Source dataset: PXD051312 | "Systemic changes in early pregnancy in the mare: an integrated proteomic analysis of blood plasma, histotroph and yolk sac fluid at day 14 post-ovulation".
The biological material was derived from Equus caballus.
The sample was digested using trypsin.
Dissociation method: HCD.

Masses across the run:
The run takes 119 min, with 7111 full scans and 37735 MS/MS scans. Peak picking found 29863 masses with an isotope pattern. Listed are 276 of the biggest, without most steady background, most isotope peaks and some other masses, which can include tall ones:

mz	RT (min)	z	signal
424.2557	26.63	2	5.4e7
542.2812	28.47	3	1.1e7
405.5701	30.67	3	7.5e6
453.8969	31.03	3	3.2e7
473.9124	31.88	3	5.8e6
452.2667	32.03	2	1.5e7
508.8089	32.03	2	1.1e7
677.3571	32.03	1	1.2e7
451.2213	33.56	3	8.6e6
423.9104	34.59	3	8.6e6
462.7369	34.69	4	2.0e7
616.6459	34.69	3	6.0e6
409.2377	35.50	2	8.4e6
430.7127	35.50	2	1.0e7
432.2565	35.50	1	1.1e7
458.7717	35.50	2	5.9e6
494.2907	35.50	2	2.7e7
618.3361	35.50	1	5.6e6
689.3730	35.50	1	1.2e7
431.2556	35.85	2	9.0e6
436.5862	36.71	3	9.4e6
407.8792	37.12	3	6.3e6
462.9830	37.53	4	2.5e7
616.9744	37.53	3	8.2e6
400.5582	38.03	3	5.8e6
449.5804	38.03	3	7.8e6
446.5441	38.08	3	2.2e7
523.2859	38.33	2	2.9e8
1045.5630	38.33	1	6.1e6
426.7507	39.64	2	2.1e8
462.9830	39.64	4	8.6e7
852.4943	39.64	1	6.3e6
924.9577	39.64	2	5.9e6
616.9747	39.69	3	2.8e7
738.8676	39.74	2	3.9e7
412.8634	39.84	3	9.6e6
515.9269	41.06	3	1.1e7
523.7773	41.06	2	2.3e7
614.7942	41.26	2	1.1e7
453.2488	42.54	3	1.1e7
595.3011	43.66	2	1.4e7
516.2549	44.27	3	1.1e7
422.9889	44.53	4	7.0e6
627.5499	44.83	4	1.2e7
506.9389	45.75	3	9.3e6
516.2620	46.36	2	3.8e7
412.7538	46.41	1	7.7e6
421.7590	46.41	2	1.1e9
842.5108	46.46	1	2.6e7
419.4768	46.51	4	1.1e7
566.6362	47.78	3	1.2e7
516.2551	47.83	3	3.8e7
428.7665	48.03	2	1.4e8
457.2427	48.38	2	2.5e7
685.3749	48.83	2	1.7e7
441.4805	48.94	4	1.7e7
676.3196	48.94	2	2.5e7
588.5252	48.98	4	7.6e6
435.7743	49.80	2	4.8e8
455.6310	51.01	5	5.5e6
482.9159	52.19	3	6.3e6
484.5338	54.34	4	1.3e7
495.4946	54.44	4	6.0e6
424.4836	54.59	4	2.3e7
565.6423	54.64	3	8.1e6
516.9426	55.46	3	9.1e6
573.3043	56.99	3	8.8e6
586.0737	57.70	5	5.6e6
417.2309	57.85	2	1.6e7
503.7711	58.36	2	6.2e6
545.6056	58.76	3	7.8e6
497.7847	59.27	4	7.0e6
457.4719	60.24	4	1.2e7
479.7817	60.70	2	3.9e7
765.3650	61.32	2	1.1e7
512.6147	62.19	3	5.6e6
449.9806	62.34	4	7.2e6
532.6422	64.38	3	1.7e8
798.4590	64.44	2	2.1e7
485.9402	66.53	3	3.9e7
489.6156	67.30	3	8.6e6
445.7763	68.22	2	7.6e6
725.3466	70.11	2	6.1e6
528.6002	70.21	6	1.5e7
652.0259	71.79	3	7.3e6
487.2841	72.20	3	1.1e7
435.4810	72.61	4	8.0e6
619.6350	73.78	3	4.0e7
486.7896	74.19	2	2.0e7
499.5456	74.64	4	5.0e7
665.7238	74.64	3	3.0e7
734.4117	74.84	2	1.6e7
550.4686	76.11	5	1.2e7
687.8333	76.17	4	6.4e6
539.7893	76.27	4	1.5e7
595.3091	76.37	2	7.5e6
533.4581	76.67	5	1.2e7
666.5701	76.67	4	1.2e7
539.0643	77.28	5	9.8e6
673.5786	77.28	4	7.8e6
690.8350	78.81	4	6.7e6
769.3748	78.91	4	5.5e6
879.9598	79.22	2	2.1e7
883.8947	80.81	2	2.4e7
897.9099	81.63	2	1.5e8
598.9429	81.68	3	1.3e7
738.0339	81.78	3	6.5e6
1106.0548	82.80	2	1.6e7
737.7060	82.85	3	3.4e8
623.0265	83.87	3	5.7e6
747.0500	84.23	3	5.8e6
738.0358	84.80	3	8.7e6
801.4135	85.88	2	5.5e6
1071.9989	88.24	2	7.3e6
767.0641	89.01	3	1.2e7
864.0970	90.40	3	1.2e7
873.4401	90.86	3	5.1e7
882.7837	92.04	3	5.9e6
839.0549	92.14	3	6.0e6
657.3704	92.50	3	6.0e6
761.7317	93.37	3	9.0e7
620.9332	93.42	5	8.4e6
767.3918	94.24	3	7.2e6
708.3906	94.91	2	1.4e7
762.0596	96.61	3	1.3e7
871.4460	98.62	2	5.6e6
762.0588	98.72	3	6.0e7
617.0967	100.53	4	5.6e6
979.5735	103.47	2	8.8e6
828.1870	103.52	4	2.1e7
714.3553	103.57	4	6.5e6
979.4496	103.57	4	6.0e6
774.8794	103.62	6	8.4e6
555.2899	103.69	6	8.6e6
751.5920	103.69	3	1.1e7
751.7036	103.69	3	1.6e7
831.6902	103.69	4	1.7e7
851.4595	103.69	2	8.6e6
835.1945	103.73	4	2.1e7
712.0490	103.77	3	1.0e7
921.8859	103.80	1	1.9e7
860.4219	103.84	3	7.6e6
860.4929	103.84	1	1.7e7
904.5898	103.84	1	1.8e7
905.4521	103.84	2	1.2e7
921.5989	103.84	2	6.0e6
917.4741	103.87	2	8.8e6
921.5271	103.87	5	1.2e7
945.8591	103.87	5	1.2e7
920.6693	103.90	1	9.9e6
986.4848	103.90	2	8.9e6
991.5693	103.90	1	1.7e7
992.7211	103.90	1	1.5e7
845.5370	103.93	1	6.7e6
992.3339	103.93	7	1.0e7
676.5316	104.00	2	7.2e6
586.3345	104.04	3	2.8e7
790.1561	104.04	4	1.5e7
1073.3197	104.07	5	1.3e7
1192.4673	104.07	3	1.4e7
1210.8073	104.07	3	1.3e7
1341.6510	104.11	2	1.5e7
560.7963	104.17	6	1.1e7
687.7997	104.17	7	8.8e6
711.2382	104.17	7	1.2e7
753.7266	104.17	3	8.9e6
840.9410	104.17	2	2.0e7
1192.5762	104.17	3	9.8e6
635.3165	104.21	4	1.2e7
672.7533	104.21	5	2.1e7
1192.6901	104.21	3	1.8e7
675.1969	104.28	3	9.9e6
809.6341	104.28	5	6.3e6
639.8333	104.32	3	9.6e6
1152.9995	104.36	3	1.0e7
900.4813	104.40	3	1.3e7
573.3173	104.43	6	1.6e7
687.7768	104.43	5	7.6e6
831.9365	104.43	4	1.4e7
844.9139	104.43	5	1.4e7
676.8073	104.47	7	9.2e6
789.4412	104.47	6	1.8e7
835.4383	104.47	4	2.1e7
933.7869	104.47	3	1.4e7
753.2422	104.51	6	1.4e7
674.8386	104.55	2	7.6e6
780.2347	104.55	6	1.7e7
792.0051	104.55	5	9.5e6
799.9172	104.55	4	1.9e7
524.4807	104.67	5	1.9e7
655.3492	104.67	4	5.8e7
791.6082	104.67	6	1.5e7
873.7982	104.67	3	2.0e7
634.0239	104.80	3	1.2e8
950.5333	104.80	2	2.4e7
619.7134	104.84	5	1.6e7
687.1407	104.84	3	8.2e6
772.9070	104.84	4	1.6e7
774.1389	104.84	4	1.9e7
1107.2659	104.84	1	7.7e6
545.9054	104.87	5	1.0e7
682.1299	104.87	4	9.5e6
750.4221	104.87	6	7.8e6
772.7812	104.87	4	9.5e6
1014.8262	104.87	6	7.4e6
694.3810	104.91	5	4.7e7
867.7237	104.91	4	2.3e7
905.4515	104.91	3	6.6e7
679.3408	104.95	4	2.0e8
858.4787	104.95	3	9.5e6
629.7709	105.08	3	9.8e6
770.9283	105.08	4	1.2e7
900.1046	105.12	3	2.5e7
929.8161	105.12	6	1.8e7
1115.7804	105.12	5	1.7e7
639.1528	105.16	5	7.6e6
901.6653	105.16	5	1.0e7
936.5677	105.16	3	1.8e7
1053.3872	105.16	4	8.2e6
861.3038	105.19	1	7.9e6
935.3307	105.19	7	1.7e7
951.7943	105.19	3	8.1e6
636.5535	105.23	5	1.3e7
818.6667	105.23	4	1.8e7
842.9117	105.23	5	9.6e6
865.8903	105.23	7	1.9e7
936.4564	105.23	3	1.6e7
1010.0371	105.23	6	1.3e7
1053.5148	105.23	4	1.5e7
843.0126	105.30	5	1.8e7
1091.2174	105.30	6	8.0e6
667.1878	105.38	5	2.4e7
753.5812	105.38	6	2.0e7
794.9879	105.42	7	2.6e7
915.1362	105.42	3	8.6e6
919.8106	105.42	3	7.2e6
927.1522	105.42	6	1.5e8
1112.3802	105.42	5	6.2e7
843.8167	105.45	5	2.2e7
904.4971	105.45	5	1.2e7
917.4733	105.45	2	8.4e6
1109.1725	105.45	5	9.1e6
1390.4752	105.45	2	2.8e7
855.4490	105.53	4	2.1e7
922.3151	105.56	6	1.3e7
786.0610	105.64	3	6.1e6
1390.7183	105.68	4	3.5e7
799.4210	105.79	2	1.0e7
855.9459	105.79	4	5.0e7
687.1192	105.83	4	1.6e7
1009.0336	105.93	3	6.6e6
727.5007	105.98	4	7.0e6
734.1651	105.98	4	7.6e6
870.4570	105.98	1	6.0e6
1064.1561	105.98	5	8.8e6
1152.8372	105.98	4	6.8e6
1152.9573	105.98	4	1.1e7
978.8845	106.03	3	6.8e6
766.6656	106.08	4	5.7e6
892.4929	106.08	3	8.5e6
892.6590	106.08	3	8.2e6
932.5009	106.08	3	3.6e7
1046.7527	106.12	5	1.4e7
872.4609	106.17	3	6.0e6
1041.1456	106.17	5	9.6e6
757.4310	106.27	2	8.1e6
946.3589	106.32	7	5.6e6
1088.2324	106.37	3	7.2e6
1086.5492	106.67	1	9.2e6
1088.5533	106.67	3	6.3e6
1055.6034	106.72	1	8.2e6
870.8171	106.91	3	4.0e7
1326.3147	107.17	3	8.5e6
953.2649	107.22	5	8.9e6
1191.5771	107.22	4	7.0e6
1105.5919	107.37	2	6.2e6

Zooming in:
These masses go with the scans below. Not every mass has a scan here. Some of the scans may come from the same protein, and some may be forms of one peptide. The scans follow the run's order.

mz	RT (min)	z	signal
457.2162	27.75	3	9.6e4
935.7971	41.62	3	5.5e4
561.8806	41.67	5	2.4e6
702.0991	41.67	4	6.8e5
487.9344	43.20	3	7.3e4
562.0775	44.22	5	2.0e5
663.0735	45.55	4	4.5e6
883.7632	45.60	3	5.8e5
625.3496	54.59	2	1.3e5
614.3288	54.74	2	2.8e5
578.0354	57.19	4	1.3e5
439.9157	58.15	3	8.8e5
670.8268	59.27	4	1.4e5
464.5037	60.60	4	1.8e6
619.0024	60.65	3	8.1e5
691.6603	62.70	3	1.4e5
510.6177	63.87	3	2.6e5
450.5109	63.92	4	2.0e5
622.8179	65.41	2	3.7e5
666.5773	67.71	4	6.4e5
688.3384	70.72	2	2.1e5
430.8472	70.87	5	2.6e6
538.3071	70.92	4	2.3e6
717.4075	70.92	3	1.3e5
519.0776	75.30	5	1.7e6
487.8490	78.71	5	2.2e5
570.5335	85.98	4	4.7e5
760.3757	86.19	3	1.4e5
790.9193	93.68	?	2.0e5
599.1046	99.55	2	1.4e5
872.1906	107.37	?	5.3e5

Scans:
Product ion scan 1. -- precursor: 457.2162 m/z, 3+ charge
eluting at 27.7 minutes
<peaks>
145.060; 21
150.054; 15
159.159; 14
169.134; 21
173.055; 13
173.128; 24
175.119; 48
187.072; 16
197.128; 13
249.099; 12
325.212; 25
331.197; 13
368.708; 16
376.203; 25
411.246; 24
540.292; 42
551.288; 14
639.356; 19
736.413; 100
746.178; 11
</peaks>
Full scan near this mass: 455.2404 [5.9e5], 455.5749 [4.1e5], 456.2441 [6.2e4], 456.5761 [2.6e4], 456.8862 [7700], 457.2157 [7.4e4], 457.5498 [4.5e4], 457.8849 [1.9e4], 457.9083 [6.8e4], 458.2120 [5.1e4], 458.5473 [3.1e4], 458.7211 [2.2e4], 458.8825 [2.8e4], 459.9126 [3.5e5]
Matched peaks:
145.06 b2
169.13 int. PV-CO
173.06 int. GD
175.12 y1
187.07 int. GE
197.13 int. PV
368.71 y6 2+
411.25 y3
540.29 y4
639.36 y5
736.41 y6
Putative peptide: SGDGESTPVEHVR (0.99)
Protein: Cytoplasmic FMR1-interacting protein (CYFIP1, A0A3Q2I8P8)

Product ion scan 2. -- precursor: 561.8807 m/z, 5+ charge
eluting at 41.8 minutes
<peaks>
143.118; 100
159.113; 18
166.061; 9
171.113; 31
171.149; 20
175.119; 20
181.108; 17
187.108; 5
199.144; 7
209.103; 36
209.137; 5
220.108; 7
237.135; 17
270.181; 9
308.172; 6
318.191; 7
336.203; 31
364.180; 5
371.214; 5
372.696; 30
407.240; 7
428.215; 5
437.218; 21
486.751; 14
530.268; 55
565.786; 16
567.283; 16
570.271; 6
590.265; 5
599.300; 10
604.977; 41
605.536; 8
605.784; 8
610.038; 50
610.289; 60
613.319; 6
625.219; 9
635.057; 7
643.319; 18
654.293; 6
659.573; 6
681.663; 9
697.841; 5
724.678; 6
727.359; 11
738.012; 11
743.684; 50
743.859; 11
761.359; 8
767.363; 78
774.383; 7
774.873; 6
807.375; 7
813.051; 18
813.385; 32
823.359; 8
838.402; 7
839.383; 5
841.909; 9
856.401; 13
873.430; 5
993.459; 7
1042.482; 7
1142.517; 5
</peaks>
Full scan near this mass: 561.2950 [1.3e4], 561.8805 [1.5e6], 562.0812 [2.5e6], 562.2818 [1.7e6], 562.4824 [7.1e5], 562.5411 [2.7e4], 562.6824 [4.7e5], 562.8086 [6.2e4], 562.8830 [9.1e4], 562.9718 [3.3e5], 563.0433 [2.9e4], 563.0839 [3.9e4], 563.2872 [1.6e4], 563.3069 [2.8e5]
Matched peaks:
143.12 a2
159.11 int. SV-CO
171.11 b2
171.15 int. VV-CO
175.12 y1
181.11 int. HA-CO
187.11 int. SV
199.14 int. VV
209.10 int. HA
237.14 int. VH
270.18 b3
308.17 int. VHA
336.20 int. VVH
364.18 y7-NH3 2+
371.21 y3-NH3
372.70 y7 2+
407.24 int. VVHA
428.22 y8-H2O 2+
437.22 y8 2+
486.75 y9 2+
530.27 y10 2+
565.79 y11 2+
567.28 y17 3+
604.98 y18 3+
613.32 y6-NH3
643.32 y19 3+
681.66 y20 3+
724.68 y21 3+
727.36 y7-NH3
743.68 y22 3+
743.86 y15 2+
767.36 y23 3+
774.38 b16 2+
813.05 y24 3+
813.39 y24 3+ 13C
841.91 y17-NH3 2+
856.40 y8-NH3
873.43 y8
993.46 b10
Putative peptide: AVVVHAGEDDLGRGGNQASVENGNAGRR (0.99)
Protein: Superoxide dismutase [Cu-Zn] (SOD3, A0A9L0SUY6)

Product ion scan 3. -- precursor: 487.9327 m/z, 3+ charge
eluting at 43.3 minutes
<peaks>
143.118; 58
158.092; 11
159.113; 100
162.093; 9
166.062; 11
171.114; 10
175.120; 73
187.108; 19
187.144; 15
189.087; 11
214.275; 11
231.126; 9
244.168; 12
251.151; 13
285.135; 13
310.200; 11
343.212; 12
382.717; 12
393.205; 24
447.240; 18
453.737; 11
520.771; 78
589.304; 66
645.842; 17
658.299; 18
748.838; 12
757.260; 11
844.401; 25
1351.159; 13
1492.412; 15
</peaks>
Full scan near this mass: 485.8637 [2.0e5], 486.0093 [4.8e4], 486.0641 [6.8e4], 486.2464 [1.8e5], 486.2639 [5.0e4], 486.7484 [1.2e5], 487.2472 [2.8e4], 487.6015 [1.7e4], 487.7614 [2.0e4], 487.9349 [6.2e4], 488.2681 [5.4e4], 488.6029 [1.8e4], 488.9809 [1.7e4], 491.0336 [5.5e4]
Matched peaks:
143.12 a2
158.09 y1-NH3
171.11 b2
175.12 y1
251.15 int. LH
285.14 int. HF
343.21 y3
382.72 y6 2+
393.21 y9 3+
447.24 y7 2+
520.77 y8 2+
589.30 y9 2+
645.84 y10 2+
Putative peptide: GLLHFEHQRAPR at M+1 (0.99)
Protein: Neutral alpha-glucosidase AB (GANAB, F7C4H8)

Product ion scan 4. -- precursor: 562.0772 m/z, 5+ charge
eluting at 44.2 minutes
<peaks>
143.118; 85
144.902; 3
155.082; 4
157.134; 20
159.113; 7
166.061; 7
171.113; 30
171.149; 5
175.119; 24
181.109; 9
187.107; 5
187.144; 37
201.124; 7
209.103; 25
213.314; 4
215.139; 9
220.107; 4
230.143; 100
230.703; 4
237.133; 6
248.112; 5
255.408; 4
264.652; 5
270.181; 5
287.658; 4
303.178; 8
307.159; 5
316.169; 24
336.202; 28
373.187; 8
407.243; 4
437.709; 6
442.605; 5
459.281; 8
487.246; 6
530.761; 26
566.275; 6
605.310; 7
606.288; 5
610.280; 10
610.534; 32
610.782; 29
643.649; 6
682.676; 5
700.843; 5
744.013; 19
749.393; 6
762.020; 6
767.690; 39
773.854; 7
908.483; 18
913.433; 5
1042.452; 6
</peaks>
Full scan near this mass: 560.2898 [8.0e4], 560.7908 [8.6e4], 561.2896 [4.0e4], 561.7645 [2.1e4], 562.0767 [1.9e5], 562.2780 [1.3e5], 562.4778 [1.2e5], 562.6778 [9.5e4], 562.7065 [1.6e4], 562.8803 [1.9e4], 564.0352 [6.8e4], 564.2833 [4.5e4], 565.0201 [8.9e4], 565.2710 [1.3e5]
Compared with scan 2, the neutral mass is about 0.98 Da heavier. The peaks in common include that scan's b2, b3 and y1. Moved by the same mass, divided by the ion's charge: scan 2's y7 2+ to 373.19, y8 2+ to 437.71, y9 2+ to 487.25, y10 2+ to 530.76, y11 2+ to 566.28.
Matched peaks:
143.12 a2
159.11 int. SV-CO
171.11 b2
175.12 y1
181.11 int. HA-CO
187.11 int. SV
209.10 int. HA
230.14 y4 2+
237.13 int. VH
270.18 b3
287.66 y5 2+
316.17 y6 2+
336.20 int. VVH
373.19 y7 2+
407.24 int. VVHA
437.71 y8 2+
459.28 y4
487.25 y9 2+
530.76 y10 2+
566.28 y11 2+
605.31 y18 3+
643.65 y19 3+
744.01 y22 3+
767.69 y23 3+
Putative peptide: AVVVHAGEDDLGRGGNQASVENGN(+0.98)AGRR (0.80) / AVVVHAGEDDLGRGGNQASVEN(+0.98)GNAGRR (0.20)
The peaks do not settle the modification site.
Protein: Superoxide dismutase [Cu-Zn] (SOD3, A0A9L0SUY6)

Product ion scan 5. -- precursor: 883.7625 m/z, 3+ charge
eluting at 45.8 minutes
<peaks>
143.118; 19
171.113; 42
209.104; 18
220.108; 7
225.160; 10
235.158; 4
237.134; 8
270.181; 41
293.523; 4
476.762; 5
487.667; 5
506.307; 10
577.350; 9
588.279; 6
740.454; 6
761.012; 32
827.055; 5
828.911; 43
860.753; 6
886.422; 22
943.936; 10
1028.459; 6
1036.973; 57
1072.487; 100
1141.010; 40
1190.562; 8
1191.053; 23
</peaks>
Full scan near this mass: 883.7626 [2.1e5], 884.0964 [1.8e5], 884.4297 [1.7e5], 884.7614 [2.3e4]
Matched peaks:
143.12 a2
171.11 b2
209.10 int. HA
237.13 int. VH
270.18 b3
506.31 b5
577.35 b6
588.28 y6
827.06 y25 3+
828.91 y17 2+
886.42 y18 2+
943.94 y19 2+
1028.46 y21-NH3 2+
1036.97 y21 2+
1072.49 y22 2+
1141.01 y23 2+
1190.56 y24 2+
Putative peptide: AVVVHAGEDDLGRGGNQASVENGNAGR (0.90)
Protein: Superoxide dismutase [Cu-Zn] (SOD3, A0A9L0SUY6)

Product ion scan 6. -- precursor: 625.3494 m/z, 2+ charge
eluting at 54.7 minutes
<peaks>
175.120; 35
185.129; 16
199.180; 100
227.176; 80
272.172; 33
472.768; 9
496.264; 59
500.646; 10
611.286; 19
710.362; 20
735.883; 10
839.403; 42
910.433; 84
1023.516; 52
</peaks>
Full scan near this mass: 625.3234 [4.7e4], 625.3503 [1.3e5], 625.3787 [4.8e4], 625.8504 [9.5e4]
Matched peaks:
175.12 y1
185.13 int. LA
199.18 a2
227.18 b2
272.17 y2
496.26 y4
611.29 y5
710.36 y6
839.40 y7
910.43 y8
1023.52 y9
Putative peptide: LLLAEVDSHPR (0.99)
Protein: Vanin 2 (VNN1, A0A5F5Q314)

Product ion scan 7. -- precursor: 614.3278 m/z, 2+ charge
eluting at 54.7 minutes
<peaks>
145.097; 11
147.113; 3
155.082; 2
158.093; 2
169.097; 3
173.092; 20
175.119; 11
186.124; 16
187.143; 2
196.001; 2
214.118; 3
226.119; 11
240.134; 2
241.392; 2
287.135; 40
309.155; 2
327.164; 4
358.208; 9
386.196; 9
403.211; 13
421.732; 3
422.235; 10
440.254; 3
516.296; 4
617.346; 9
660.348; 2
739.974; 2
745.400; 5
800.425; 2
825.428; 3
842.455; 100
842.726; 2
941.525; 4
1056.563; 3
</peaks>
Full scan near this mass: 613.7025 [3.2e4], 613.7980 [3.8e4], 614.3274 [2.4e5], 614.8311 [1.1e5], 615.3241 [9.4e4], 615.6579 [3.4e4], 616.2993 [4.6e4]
Matched peaks:
145.10 a2
155.08 b2-H2O
158.09 y1-NH3
173.09 b2
175.12 y1
186.12 int. NV-CO
214.12 int. NV
226.12 int. PQ
287.14 b3
309.16 int. PQT-H2O
327.16 int. PQT
403.21 y3
421.73 y7 2+
440.25 int. PQTL
516.30 y4
617.35 y5
745.40 y6
825.43 y7-NH3
842.46 y7
941.53 y8
Putative peptide: TANVPQTLPMR (0.99)
Protein: Transcriptional coactivator YAP1 (YAP1, F6T8H1)

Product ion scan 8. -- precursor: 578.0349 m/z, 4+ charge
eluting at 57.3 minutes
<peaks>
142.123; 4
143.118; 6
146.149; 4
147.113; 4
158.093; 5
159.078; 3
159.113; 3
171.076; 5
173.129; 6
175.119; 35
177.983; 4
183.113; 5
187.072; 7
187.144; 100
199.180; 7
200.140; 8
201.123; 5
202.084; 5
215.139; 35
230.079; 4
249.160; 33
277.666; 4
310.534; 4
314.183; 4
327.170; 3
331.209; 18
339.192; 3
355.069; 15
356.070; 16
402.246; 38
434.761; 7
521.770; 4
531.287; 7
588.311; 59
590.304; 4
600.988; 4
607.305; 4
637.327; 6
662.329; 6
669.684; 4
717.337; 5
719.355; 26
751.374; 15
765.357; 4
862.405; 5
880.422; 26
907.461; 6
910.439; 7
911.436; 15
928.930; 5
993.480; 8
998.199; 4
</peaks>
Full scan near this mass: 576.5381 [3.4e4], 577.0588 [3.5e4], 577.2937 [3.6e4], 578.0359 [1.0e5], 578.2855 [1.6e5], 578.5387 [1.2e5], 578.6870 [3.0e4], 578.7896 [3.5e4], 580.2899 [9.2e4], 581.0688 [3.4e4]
Matched peaks:
158.09 y1-NH3
175.12 y1
183.11 b2-NH3
200.14 b2
314.18 y3-NH3
331.21 y3
402.25 y4
531.29 y5
588.31 y6
719.36 y7
Putative peptide: AKQDFKELTVSNNDMGEAGVR (0.90)
Protein: Ribonuclease inhibitor (RNH1, A0A3Q2GW51)

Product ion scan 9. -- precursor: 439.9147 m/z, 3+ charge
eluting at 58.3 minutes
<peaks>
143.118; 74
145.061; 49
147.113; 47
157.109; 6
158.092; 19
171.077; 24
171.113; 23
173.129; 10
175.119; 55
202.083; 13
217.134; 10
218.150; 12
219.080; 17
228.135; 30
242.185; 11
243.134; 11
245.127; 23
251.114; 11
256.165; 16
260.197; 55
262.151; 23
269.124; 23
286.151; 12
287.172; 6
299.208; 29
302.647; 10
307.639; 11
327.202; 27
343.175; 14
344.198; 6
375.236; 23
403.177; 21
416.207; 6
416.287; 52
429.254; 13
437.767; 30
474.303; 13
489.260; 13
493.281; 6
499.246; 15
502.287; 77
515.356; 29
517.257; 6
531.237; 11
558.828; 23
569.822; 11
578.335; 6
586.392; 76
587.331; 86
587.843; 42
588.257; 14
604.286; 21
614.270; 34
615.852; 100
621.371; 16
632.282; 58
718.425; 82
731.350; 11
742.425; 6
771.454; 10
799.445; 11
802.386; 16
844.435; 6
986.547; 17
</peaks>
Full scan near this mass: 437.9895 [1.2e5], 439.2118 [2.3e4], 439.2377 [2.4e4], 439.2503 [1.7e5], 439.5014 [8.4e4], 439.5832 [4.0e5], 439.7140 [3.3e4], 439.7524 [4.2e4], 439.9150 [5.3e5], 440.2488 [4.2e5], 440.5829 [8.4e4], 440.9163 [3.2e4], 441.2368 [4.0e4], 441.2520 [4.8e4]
Matched peaks:
143.12 int. GI-CO
145.06 b2
157.11 y1-H2O
158.09 y1-NH3
171.11 int. GI
175.12 y1
202.08 b3
228.14 int. GGI
243.13 int. IE
245.13 y2-NH3
262.15 y2
286.15 int. ER
344.20 int. PFV
375.24 y3
429.25 y7-NH3 2+
437.77 y7 2+
474.30 y4
493.28 y8-H2O 2+
502.29 y8 2+
558.83 y9 2+
578.34 y10-H2O 2+
615.85 y11 2+
621.37 y5
718.43 y6
844.44 b8
986.55 y8-NH3
Putative peptide: SGGIERPFVLSR (0.99)
Protein: Neutral alpha-glucosidase AB (GANAB, F7C4H8)
Looks chimeric with: DMRQTVAVGVIK, charge 3, m/z 439.58; its peaks: y1 147.11, y2 260.20, b3 403.18, y4 416.29, y5 515.36, b4 531.24, y6 586.39, b5 632.28, b6 731.35, b7 802.39

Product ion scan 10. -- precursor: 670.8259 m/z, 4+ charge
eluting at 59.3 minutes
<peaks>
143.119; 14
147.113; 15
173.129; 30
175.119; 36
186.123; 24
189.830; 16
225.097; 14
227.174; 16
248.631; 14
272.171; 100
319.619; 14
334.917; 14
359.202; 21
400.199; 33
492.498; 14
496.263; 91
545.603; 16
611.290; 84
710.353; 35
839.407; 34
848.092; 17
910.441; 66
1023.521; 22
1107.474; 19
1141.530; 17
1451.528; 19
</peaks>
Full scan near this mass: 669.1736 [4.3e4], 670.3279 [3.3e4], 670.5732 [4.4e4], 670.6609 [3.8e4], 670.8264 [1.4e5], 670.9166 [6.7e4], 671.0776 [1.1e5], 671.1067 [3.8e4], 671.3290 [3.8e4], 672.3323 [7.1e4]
Matched peaks:
175.12 y1
186.12 int. GK
225.10 int. SH
227.17 int. LL
248.63 y4 2+
272.17 y2
400.20 b3
496.26 y4
611.29 y5
710.35 y6
839.41 y7
910.44 y8
1023.52 y9
Putative peptide: VYHHDM(+15.99)ETESGKLLLAEVDSHPR at M+1 (0.90)
Protein: Vanin 2 (VNN1, A0A5F5Q314)

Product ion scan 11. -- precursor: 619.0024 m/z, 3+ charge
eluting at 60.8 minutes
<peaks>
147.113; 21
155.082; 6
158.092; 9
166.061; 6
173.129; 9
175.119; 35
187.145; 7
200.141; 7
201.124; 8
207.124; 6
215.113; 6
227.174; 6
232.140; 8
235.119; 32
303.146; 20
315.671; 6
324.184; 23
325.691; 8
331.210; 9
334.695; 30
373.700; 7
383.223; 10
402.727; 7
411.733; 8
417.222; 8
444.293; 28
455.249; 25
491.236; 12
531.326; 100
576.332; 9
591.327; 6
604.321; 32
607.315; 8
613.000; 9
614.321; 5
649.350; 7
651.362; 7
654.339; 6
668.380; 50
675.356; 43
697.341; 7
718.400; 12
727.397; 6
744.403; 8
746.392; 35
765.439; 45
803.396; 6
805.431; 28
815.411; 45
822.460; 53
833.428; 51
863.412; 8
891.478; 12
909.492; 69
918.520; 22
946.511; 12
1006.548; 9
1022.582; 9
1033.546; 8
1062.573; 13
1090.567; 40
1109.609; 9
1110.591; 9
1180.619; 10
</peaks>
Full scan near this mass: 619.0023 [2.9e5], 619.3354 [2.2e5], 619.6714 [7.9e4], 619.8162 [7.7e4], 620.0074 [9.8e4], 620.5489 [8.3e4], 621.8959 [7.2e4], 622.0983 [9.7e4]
Matched peaks:
155.08 int. GP
158.09 y1-NH3
173.13 int. SL-CO
175.12 y1
201.12 int. SL
207.12 int. PH-CO
215.11 y2-NH3
232.14 y2
235.12 int. PH
303.15 b2-NH3
325.69 y6-H2O 2+
331.21 y3
334.70 y6 2+
373.70 b7 2+
383.22 y7 2+
402.73 y8-H2O 2+
411.73 y8 2+
417.22 b8 2+
444.29 y4
455.25 y9 2+
491.24 b4
531.33 y5
591.33 int. PHSIVG
604.32 b5
613.00 prec-H2O 3+
651.36 y6-NH3
668.38 y6
675.36 b6
718.40 a7
746.39 b7
765.44 y7
805.43 y8-NH3
815.41 b8-H2O
822.46 y8
833.43 b8
891.48 y9-H2O
909.49 y9
918.52 a9
946.51 b9
1022.58 y10
1033.55 b10
1062.57 a11
1090.57 b11
1109.61 y11
Putative peptide: YRGNLAASLSGPHSIVGR (0.99)
Protein: Superoxide dismutase [Cu-Zn] (SOD3, A0A9L0SUY6)

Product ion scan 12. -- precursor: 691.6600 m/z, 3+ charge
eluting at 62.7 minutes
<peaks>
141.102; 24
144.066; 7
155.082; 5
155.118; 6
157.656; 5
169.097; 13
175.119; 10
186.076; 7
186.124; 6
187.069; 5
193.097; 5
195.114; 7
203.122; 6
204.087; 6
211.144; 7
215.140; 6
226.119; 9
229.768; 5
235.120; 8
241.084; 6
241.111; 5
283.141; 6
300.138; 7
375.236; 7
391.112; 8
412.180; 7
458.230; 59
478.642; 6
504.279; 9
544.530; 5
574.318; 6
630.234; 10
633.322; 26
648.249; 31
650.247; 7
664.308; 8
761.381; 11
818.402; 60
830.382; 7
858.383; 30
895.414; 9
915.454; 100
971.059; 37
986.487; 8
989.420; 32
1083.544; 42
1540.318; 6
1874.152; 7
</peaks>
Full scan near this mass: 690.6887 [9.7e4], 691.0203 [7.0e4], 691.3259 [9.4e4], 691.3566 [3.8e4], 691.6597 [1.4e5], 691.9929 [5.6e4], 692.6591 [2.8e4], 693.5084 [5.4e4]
Matched peaks: none
Putative peptide: unidentified

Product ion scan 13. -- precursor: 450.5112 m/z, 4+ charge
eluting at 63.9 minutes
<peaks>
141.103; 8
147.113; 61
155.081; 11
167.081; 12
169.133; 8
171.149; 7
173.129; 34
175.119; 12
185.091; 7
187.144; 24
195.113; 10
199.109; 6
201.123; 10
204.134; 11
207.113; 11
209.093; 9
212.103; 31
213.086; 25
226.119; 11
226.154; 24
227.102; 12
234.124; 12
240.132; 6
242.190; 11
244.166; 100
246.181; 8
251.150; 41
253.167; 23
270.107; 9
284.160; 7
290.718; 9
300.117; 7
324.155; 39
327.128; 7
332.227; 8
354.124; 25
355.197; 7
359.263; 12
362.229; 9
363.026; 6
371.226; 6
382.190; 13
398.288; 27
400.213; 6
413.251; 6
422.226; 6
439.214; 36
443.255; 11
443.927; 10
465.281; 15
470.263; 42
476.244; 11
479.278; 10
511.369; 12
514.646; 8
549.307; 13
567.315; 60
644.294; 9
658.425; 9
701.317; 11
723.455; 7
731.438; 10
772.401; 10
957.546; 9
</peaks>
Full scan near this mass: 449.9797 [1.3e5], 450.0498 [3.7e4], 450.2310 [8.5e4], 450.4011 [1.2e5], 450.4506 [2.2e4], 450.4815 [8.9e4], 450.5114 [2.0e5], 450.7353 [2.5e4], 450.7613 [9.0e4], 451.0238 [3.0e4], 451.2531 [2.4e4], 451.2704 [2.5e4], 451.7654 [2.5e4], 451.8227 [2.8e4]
Matched peaks:
147.11 y1
226.15 y2-H2O
244.17 y2
253.17 b2-NH3
284.16 y5 2+
300.12 int. PDS
324.16 int. PPE
355.20 y3-H2O
362.23 b6 2+
398.29 b3
443.93 b11 3+
470.26 y4
479.28 b8 2+
511.37 b4
549.31 y5-H2O
567.32 y5
723.46 b6
957.55 b8
Putative peptide: LRKLPDSFFKPPEPK (0.99)
Protein: Transcriptional coactivator YAP1 (YAP1, F6T8H1)

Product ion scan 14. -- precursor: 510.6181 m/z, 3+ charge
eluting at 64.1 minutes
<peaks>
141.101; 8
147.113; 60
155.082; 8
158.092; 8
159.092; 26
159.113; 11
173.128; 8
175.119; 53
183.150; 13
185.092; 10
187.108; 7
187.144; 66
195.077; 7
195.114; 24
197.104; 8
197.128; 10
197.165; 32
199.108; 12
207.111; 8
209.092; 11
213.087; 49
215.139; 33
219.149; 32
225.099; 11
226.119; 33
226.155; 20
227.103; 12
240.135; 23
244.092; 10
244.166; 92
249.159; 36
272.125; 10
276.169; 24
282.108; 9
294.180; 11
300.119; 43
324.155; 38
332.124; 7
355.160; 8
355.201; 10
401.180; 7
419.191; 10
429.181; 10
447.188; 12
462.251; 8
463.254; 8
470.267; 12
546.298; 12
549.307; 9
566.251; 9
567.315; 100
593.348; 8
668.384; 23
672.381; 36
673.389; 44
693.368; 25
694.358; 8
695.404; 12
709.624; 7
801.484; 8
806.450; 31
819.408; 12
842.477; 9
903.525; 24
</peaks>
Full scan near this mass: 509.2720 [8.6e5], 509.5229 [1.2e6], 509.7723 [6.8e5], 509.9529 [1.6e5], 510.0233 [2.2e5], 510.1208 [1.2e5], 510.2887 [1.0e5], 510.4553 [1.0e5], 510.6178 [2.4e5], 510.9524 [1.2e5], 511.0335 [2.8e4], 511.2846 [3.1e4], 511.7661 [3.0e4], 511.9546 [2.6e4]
Against scan 13, the neutral mass is about 269.18 Da lighter. Shared peaks include scan 13's y1, y2 and y5.
Matched peaks:
147.11 y1
187.11 y3 2+
226.16 y2-H2O
244.17 y2
282.11 int. PDS-H2O
300.12 int. PDS
324.16 int. PPE
355.20 y3-H2O
447.19 int. PDSF
549.31 y5-H2O
567.32 y5
695.40 y6
842.48 y7
Putative peptide: KLPDSFFKPPEPK (0.99)
Protein: Transcriptional coactivator YAP1 (YAP1, F6T8H1)

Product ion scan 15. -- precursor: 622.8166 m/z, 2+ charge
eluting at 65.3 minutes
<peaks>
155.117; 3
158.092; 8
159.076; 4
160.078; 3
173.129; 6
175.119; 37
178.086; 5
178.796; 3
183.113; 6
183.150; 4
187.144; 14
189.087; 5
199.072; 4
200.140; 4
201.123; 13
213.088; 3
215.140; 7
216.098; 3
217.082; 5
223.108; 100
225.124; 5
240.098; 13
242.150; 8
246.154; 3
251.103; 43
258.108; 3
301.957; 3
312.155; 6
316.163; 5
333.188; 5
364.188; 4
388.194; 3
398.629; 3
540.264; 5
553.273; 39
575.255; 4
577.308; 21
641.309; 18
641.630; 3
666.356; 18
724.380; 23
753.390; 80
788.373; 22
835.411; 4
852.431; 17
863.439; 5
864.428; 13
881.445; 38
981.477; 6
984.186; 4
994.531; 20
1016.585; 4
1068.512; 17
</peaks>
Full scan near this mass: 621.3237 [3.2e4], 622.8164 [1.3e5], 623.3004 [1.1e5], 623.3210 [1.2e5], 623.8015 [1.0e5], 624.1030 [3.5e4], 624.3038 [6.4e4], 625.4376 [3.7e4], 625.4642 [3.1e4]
Matched peaks:
158.09 y1-NH3
159.08 int. SA
173.13 int. SL-CO
175.12 y1
183.11 int. SL-H2O
201.12 int. SL
216.10 int. QS
223.11 a2
242.15 int. LQ
246.15 y2
251.10 b2
316.16 y3-NH3
333.19 y3
364.19 b3
553.27 y5
666.36 y6
753.39 y7
863.44 y8-H2O
864.43 y8-NH3
881.45 y8
981.48 b9-H2O
994.53 y9
Putative peptide: SYLQSLGYSAR (0.99)
Protein: Scavenger receptor cysteine-rich domain-containing protein DMBT1 (dmbt1, A0A650AB33)

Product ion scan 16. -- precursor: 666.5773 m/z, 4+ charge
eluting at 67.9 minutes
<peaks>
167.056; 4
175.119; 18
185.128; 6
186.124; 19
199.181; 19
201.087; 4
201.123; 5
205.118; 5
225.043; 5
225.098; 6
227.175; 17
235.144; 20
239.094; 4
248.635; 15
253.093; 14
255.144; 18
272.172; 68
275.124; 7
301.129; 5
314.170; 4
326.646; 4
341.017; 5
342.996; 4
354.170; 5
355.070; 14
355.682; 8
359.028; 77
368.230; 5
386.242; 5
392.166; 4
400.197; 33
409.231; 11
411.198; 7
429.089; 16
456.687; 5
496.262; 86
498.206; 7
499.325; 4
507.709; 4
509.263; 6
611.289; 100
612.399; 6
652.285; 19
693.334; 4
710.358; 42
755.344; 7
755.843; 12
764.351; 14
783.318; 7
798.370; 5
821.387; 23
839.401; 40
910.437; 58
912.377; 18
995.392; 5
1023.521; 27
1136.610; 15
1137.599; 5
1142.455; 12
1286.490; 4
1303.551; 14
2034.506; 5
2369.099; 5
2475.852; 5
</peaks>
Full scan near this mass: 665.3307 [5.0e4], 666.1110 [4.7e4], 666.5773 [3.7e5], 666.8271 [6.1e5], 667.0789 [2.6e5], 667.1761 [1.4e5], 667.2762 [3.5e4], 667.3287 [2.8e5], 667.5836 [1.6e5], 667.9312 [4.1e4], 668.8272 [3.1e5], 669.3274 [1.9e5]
Relative to scan 6, this peptide measures about 1413.60 Da heavier. Recurring here: scan 6's y1, y2, y4, y5, y6, y7, y8 and y9.
Matched peaks:
175.12 y1
185.13 int. LA
186.12 int. GK
199.18 int. LL-CO
201.09 int. AE
205.12 y3 2+
225.10 int. SH
227.18 int. LL
235.14 a2
248.64 y4 2+
253.09 int. HD
255.14 y2-NH3
272.17 y2
275.12 int. HH
301.13 int. YH
314.17 int. LAE
326.65 b5 2+
355.68 y6 2+
386.24 int. SGKL
392.17 b6 2+
400.20 b3
409.23 y3
411.20 y7-H2O 2+
456.69 b7 2+
496.26 y4
498.21 b8-H2O 2+
611.29 y5
652.29 b5
693.33 y6-NH3
710.36 y6
755.34 b13-H2O 2+
755.84 b13-H2O 2+ 13C
764.35 b13 2+
783.32 b6
821.39 y7-H2O
839.40 y7
910.44 y8
1023.52 y9
1136.61 y10
1142.46 b9
Putative peptide: VYHHDMETESGKLLLAEVDSHPR (0.99)
Protein: Vanin 2 (VNN1, A0A5F5Q314)

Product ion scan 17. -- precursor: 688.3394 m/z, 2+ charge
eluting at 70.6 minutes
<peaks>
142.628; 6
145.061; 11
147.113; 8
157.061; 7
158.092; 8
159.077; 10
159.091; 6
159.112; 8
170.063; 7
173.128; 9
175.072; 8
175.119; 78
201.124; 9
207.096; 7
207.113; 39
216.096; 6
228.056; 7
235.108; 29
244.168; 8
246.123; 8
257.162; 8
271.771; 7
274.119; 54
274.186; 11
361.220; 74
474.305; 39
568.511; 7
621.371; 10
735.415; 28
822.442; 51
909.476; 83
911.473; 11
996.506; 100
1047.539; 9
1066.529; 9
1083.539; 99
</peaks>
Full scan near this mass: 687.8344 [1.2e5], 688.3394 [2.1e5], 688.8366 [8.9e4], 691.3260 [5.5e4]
Matched peaks:
145.06 b2
157.06 int. SS-H2O
158.09 y1-NH3
173.13 int. LS-CO
175.07 int. SS
175.12 y1
201.12 int. LS
207.11 int. SF-CO
235.11 int. SF
257.16 y2-NH3
274.12 b3-H2O
274.19 y2
361.22 y3
474.31 y4
621.37 y5
735.42 y6
822.44 y7
909.48 y8
996.51 y9
1066.53 y10-NH3
1083.54 y10
Putative peptide: GSFSSSSNFLSVR at M+1 (0.99)
Protein: Scavenger receptor cysteine-rich domain-containing protein DMBT1 (dmbt1, A0A650AB33)

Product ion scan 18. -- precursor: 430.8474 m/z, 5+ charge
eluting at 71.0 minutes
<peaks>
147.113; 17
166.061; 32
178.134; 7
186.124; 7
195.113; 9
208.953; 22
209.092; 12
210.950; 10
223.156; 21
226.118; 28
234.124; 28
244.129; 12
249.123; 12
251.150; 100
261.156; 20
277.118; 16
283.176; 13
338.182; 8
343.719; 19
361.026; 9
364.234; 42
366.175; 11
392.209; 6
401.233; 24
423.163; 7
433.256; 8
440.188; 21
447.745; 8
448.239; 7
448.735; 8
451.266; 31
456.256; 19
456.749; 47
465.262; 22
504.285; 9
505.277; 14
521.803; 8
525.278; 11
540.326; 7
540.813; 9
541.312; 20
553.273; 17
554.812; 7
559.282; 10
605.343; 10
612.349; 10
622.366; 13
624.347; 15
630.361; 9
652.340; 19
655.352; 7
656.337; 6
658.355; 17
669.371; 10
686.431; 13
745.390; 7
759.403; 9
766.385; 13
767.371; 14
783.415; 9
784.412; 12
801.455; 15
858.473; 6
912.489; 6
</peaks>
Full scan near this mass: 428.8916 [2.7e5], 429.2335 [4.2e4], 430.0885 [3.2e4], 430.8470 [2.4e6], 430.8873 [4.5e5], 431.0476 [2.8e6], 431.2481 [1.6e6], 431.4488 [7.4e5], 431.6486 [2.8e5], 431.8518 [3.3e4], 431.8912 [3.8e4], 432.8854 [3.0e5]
Matched peaks:
147.11 y1
186.12 int. GK
223.16 a2
244.13 y2-NH3
249.12 int. FE-CO
251.15 b2
261.16 y2
277.12 int. FE
283.18 int. PGK
338.18 int. HLS
343.72 y6 2+
364.23 b3
401.23 y7 2+
433.26 b4-H2O
451.27 b4
456.26 y8-H2O 2+
456.75 y8-NH3 2+
465.26 y8 2+
504.29 int. KFEV
505.28 b9 2+
521.80 y9 2+
554.81 b10 2+
605.34 b6
658.36 int. PGKFEV
686.43 y6
801.46 y7
912.49 y8-NH3
Putative peptide: IHLSPGKFEVLQDGRLVNK (0.99)
Protein: Vanin 2 (VNN1, A0A5F5Q314)

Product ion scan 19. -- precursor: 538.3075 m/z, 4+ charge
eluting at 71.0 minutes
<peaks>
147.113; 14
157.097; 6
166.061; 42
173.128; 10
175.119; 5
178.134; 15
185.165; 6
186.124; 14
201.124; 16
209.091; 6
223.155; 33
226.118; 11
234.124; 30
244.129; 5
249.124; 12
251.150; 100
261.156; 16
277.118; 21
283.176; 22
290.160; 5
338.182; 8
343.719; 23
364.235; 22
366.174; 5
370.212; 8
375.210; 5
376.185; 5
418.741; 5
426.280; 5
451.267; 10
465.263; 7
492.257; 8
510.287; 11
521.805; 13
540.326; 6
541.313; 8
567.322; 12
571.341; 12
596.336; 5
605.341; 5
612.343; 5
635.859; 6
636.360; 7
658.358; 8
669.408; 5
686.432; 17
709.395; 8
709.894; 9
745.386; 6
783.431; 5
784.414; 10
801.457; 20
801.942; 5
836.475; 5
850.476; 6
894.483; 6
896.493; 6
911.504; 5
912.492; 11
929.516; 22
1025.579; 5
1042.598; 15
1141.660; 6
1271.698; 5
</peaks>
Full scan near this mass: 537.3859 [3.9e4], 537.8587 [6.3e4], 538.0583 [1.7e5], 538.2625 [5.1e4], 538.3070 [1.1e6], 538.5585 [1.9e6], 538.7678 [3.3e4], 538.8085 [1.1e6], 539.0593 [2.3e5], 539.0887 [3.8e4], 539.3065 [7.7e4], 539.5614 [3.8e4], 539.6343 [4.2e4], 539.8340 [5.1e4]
Same neutral mass as scan 18, at another charge and at about the same time. Recurring here: that scan's b6, y1, y2, y6, y6 2+, y7, y8 2+ and y9 2+.
Matched peaks:
147.11 y1
173.13 int. LS-CO
186.12 int. GK
201.12 int. LS
223.16 a2
244.13 y2-NH3
249.12 int. FE-CO
251.15 b2
261.16 y2
277.12 int. FE
283.18 int. PGK
338.18 int. HLS
343.72 y6 2+
364.24 b3
370.21 b10 3+
376.19 int. FEV
426.28 int. GRLV
451.27 b4
465.26 y8 2+
521.81 y9 2+
567.32 y15 3+
571.34 y10 2+
596.34 y16 3+
605.34 b6
635.86 y11 2+
636.36 y11 2+ 13C
658.36 int. PGKFEV
669.41 y6-NH3
686.43 y6
709.40 y12 2+
709.89 y12 2+ 13C
801.46 y7
850.48 y15 2+
911.50 y8-H2O
912.49 y8-NH3
929.52 y8
1025.58 y9-NH3
1042.60 y9
1141.66 y10
Putative peptide: IHLSPGKFEVLQDGRLVNK (0.99)
Protein: Vanin 2 (VNN1, A0A5F5Q314)

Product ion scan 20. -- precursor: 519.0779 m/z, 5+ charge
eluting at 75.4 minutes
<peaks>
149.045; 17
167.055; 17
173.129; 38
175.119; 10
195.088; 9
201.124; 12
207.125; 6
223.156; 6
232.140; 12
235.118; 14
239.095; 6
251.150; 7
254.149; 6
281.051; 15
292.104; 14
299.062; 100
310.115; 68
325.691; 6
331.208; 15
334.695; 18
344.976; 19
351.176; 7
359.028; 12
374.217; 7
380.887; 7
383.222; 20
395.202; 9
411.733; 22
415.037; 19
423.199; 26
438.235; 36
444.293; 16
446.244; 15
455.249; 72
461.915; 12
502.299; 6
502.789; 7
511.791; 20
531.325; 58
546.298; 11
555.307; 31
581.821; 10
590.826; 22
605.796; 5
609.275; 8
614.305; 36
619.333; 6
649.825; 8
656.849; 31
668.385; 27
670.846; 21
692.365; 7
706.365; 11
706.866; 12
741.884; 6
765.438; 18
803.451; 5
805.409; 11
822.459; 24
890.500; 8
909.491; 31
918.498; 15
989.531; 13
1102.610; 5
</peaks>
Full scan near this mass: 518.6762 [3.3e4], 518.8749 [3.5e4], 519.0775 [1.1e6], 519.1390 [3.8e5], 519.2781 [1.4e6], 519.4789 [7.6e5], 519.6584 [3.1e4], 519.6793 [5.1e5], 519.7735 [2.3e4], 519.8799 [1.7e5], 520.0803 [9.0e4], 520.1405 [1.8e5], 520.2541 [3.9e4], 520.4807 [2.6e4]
Compared with scan 11, the neutral mass is about 736.37 Da heavier. Recurring here: that scan's y6, y6 2+, y7, y7 2+, y8, y8 2+, y9 and y9 2+. Moved by the same mass, divided by the ion's charge: scan 11's b7 2+ to 741.88 (b13 2+ here).
Matched peaks:
173.13 int. SL-CO
175.12 y1
195.09 int. GH
201.12 int. SL
207.13 int. PH-CO
223.16 int. HL-CO
232.14 y2
235.12 int. PH
251.15 int. HL
292.10 b3-H2O
310.12 b3
325.69 y6-H2O 2+
331.21 y3
334.70 y6 2+
374.22 y7-H2O 2+
383.22 y7 2+
395.20 a4
411.73 y8 2+
423.20 b4
444.29 y4
446.24 y9-H2O 2+
455.25 y9 2+
502.79 y10-H2O 2+
511.79 y10 2+
531.33 y5
546.30 y11-H2O 2+
555.31 y11 2+
581.82 y12-H2O 2+
590.83 y12 2+
605.80 b10-NH3 2+
609.28 b5
614.31 b10 2+
668.39 y6
670.85 b11 2+
706.37 b12 2+
706.87 b12 2+ 13C
741.88 b13 2+
765.44 y7
822.46 y8
909.49 y9
Putative peptide: DGHLWKYRGNLAASLSGPHSIVGR (0.99)
Protein: Superoxide dismutase [Cu-Zn] (SOD3, A0A9L0SUY6)

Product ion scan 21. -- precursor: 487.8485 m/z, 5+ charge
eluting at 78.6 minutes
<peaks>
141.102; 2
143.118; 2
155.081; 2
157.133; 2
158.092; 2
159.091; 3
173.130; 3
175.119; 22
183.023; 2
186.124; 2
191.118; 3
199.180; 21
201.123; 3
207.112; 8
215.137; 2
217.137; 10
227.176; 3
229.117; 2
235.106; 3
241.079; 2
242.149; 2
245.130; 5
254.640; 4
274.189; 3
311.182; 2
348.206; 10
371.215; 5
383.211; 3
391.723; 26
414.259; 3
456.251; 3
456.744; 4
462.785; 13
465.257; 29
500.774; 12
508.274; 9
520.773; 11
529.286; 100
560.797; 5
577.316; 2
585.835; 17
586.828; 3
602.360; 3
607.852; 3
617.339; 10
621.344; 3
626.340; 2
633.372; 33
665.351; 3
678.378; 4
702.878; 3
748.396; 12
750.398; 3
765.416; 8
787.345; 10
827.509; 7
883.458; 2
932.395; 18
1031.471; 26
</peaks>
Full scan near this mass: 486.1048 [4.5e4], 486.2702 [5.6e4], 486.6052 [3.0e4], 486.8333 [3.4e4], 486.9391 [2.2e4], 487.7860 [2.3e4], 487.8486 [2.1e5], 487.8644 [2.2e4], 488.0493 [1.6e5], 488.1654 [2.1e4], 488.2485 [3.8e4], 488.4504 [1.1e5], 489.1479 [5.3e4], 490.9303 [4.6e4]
Matched peaks:
158.09 y1-NH3
175.12 y1
186.12 int. GK
201.12 int. EV-CO
207.11 b4-NH3 2+
217.14 a2
229.12 int. EV
235.11 int. YA
242.15 int. ALG
245.13 b2
254.64 y4-NH3 2+
311.18 y5-NH3 2+
348.21 y6 2+
371.22 y3-NH3
383.21 y7-NH3 2+
391.72 y7 2+
456.25 y8-H2O 2+
456.74 y8-NH3 2+
465.26 y8 2+
500.77 y9 2+
508.27 y4-NH3
520.77 y10-NH3 2+
529.29 y10 2+
577.32 y11-NH3 2+
621.34 y12 2+
678.38 y6-NH3
702.88 y13 2+
765.42 y7-NH3
932.40 b8
1031.47 b9
Putative peptide: MLGKEEDEVYALGAFSGLHGRR (0.99)
Protein: Vanin 2 (VNN1, A0A5F5Q314)

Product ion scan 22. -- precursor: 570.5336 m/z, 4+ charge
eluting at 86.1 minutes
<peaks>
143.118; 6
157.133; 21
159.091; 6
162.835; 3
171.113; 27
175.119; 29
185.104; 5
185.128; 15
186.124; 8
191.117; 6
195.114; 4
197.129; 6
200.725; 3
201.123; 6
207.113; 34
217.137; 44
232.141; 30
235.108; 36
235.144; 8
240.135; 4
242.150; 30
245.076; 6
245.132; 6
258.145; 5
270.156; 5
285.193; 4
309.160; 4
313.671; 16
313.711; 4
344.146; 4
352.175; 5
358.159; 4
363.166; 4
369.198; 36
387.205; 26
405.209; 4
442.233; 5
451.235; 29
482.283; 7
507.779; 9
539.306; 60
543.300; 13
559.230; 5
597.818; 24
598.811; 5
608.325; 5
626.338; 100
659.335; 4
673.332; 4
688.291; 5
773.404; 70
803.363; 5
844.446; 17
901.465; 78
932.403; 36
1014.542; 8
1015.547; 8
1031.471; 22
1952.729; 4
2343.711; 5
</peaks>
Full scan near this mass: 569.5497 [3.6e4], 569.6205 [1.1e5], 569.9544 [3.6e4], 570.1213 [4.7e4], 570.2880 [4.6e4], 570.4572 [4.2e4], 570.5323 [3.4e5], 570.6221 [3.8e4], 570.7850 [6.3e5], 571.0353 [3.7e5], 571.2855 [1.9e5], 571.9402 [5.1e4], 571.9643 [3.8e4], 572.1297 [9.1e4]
Relative to scan 21, the neutral mass is about 156.10 Da lighter. Shared peaks include scan 21's b2, b8, b9 and y1. Moved by the same mass, divided by the ion's charge: scan 21's y6 2+ to 270.16 (y5 2+ here), y7 2+ to 313.67 (y6 2+ here), y8 2+ to 387.21 (y7 2+ here), y10 2+ to 451.24 (y9 2+ here), y12 2+ to 543.30 (y11 2+ here).
Matched peaks:
143.12 int. LG-CO
157.13 int. AL-CO
171.11 int. LG
175.12 y1
185.10 y3 2+
185.13 int. AL
186.12 int. GK
207.11 b4-NH3 2+
217.14 a2
232.14 y2
235.11 int. YA
240.14 int. KE-H2O
242.15 int. ALG
245.08 int. ED
245.13 b2
258.15 int. KE
270.16 y5 2+
313.67 y6 2+
344.15 int. DEV
352.18 y3-NH3
363.17 int. GAFS
369.20 y3
387.21 y7 2+
442.23 y9-H2O 2+
451.24 y9 2+
482.28 y4
507.78 y10 2+
539.31 y5
543.30 y11 2+
608.33 y6-H2O
626.34 y6
773.40 y7
803.36 b7
844.45 y8
901.47 y9
932.40 b8
1014.54 y10
1015.55 y10 13C
1031.47 b9
Putative peptide: MLGKEEDEVYALGAFSGLHGR (0.99)
Protein: Vanin 2 (VNN1, A0A5F5Q314)

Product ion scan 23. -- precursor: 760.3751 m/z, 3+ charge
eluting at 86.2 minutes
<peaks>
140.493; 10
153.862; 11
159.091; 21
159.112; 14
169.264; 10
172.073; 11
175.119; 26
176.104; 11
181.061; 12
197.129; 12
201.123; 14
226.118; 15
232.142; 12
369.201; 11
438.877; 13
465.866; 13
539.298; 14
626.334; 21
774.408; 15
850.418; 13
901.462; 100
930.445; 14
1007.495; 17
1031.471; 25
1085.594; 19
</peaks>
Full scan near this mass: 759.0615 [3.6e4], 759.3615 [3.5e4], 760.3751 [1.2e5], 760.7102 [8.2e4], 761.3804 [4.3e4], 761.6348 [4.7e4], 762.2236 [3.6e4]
The same neutral mass as scan 22, at another charge and at about the same time. The peaks in common include that scan's b9, y1, y2, y3, y5, y6 and y9.
Matched peaks:
175.12 y1
232.14 y2
369.20 y3
539.30 y5
626.33 y6
901.46 y9
1031.47 b9
1085.59 y11
Putative peptide: MLGKEEDEVYALGAFSGLHGR (0.90)
Protein: Vanin 2 (VNN1, A0A5F5Q314)

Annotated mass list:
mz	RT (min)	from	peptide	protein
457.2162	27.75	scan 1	SGDGESTPVEHVR	CYFIP1
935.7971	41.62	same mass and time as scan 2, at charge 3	AVVVHAGEDDLGRGGNQASVENGNAGRR	SOD3
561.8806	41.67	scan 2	AVVVHAGEDDLGRGGNQASVENGNAGRR	SOD3
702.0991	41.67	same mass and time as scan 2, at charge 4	AVVVHAGEDDLGRGGNQASVENGNAGRR	SOD3
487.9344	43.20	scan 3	GLLHFEHQRAPR at M+1	GANAB
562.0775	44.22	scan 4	AVVVHAGEDDLGRGGNQASVENGN(+0.98)AGRR (site uncertain)	SOD3
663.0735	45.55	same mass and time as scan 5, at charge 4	AVVVHAGEDDLGRGGNQASVENGNAGR	SOD3
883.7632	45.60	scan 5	AVVVHAGEDDLGRGGNQASVENGNAGR	SOD3
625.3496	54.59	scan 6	LLLAEVDSHPR	VNN1
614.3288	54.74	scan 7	TANVPQTLPMR	YAP1
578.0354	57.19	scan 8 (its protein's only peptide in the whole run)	AKQDFKELTVSNNDMGEAGVR	RNH1 (rests on one peptide)
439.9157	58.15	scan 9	SGGIERPFVLSR	GANAB
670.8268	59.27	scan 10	VYHHDM(+15.99)ETESGKLLLAEVDSHPR at M+1	VNN1
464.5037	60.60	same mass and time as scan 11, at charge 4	YRGNLAASLSGPHSIVGR	SOD3
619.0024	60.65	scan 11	YRGNLAASLSGPHSIVGR	SOD3
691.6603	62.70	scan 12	unknown	-
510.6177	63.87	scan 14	KLPDSFFKPPEPK	YAP1
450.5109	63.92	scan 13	LRKLPDSFFKPPEPK	YAP1
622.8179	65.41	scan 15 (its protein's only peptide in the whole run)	SYLQSLGYSAR	dmbt1 (rests on one peptide)
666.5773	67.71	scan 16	VYHHDMETESGKLLLAEVDSHPR	VNN1
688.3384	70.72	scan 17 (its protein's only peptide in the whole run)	GSFSSSSNFLSVR at M+1	dmbt1 (rests on one peptide)
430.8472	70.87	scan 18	IHLSPGKFEVLQDGRLVNK	VNN1
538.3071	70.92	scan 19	IHLSPGKFEVLQDGRLVNK	VNN1
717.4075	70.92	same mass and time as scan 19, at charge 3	IHLSPGKFEVLQDGRLVNK	VNN1
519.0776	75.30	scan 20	DGHLWKYRGNLAASLSGPHSIVGR	SOD3
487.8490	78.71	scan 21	MLGKEEDEVYALGAFSGLHGRR	VNN1
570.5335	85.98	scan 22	MLGKEEDEVYALGAFSGLHGR	VNN1
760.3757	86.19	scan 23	MLGKEEDEVYALGAFSGLHGR	VNN1
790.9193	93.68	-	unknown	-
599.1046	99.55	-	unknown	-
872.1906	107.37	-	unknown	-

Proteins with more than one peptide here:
- Scans 2, 4, 5, 11 and 20: 4 peptides of Superoxide dismutase [Cu-Zn] (SOD3, A0A9L0SUY6). These scans cover residues 209-260 of its 296 residues.
- Scans 3 and 9: 2 peptides of Neutral alpha-glucosidase AB (GANAB, F7C4H8). These scans cover residues 174-185 and 613-624 of its 966 residues.
- Scans 6, 10, 16, 18, 19, 21, 22 and 23: 5 peptides of Vanin 2 (VNN1, A0A5F5Q314). These scans cover residues 287-309, 373-394 and 449-467 of its 517 residues.
- Scans 7, 13 and 14: 3 peptides of Transcriptional coactivator YAP1 (YAP1, F6T8H1). These scans cover residues 77-102 of its 510 residues.
- Scans 15 and 17: 2 peptides of Scavenger receptor cysteine-rich domain-containing protein DMBT1 (dmbt1, A0A650AB33). These scans cover residues 950-962 and 1003-1013 of its 1324 residues.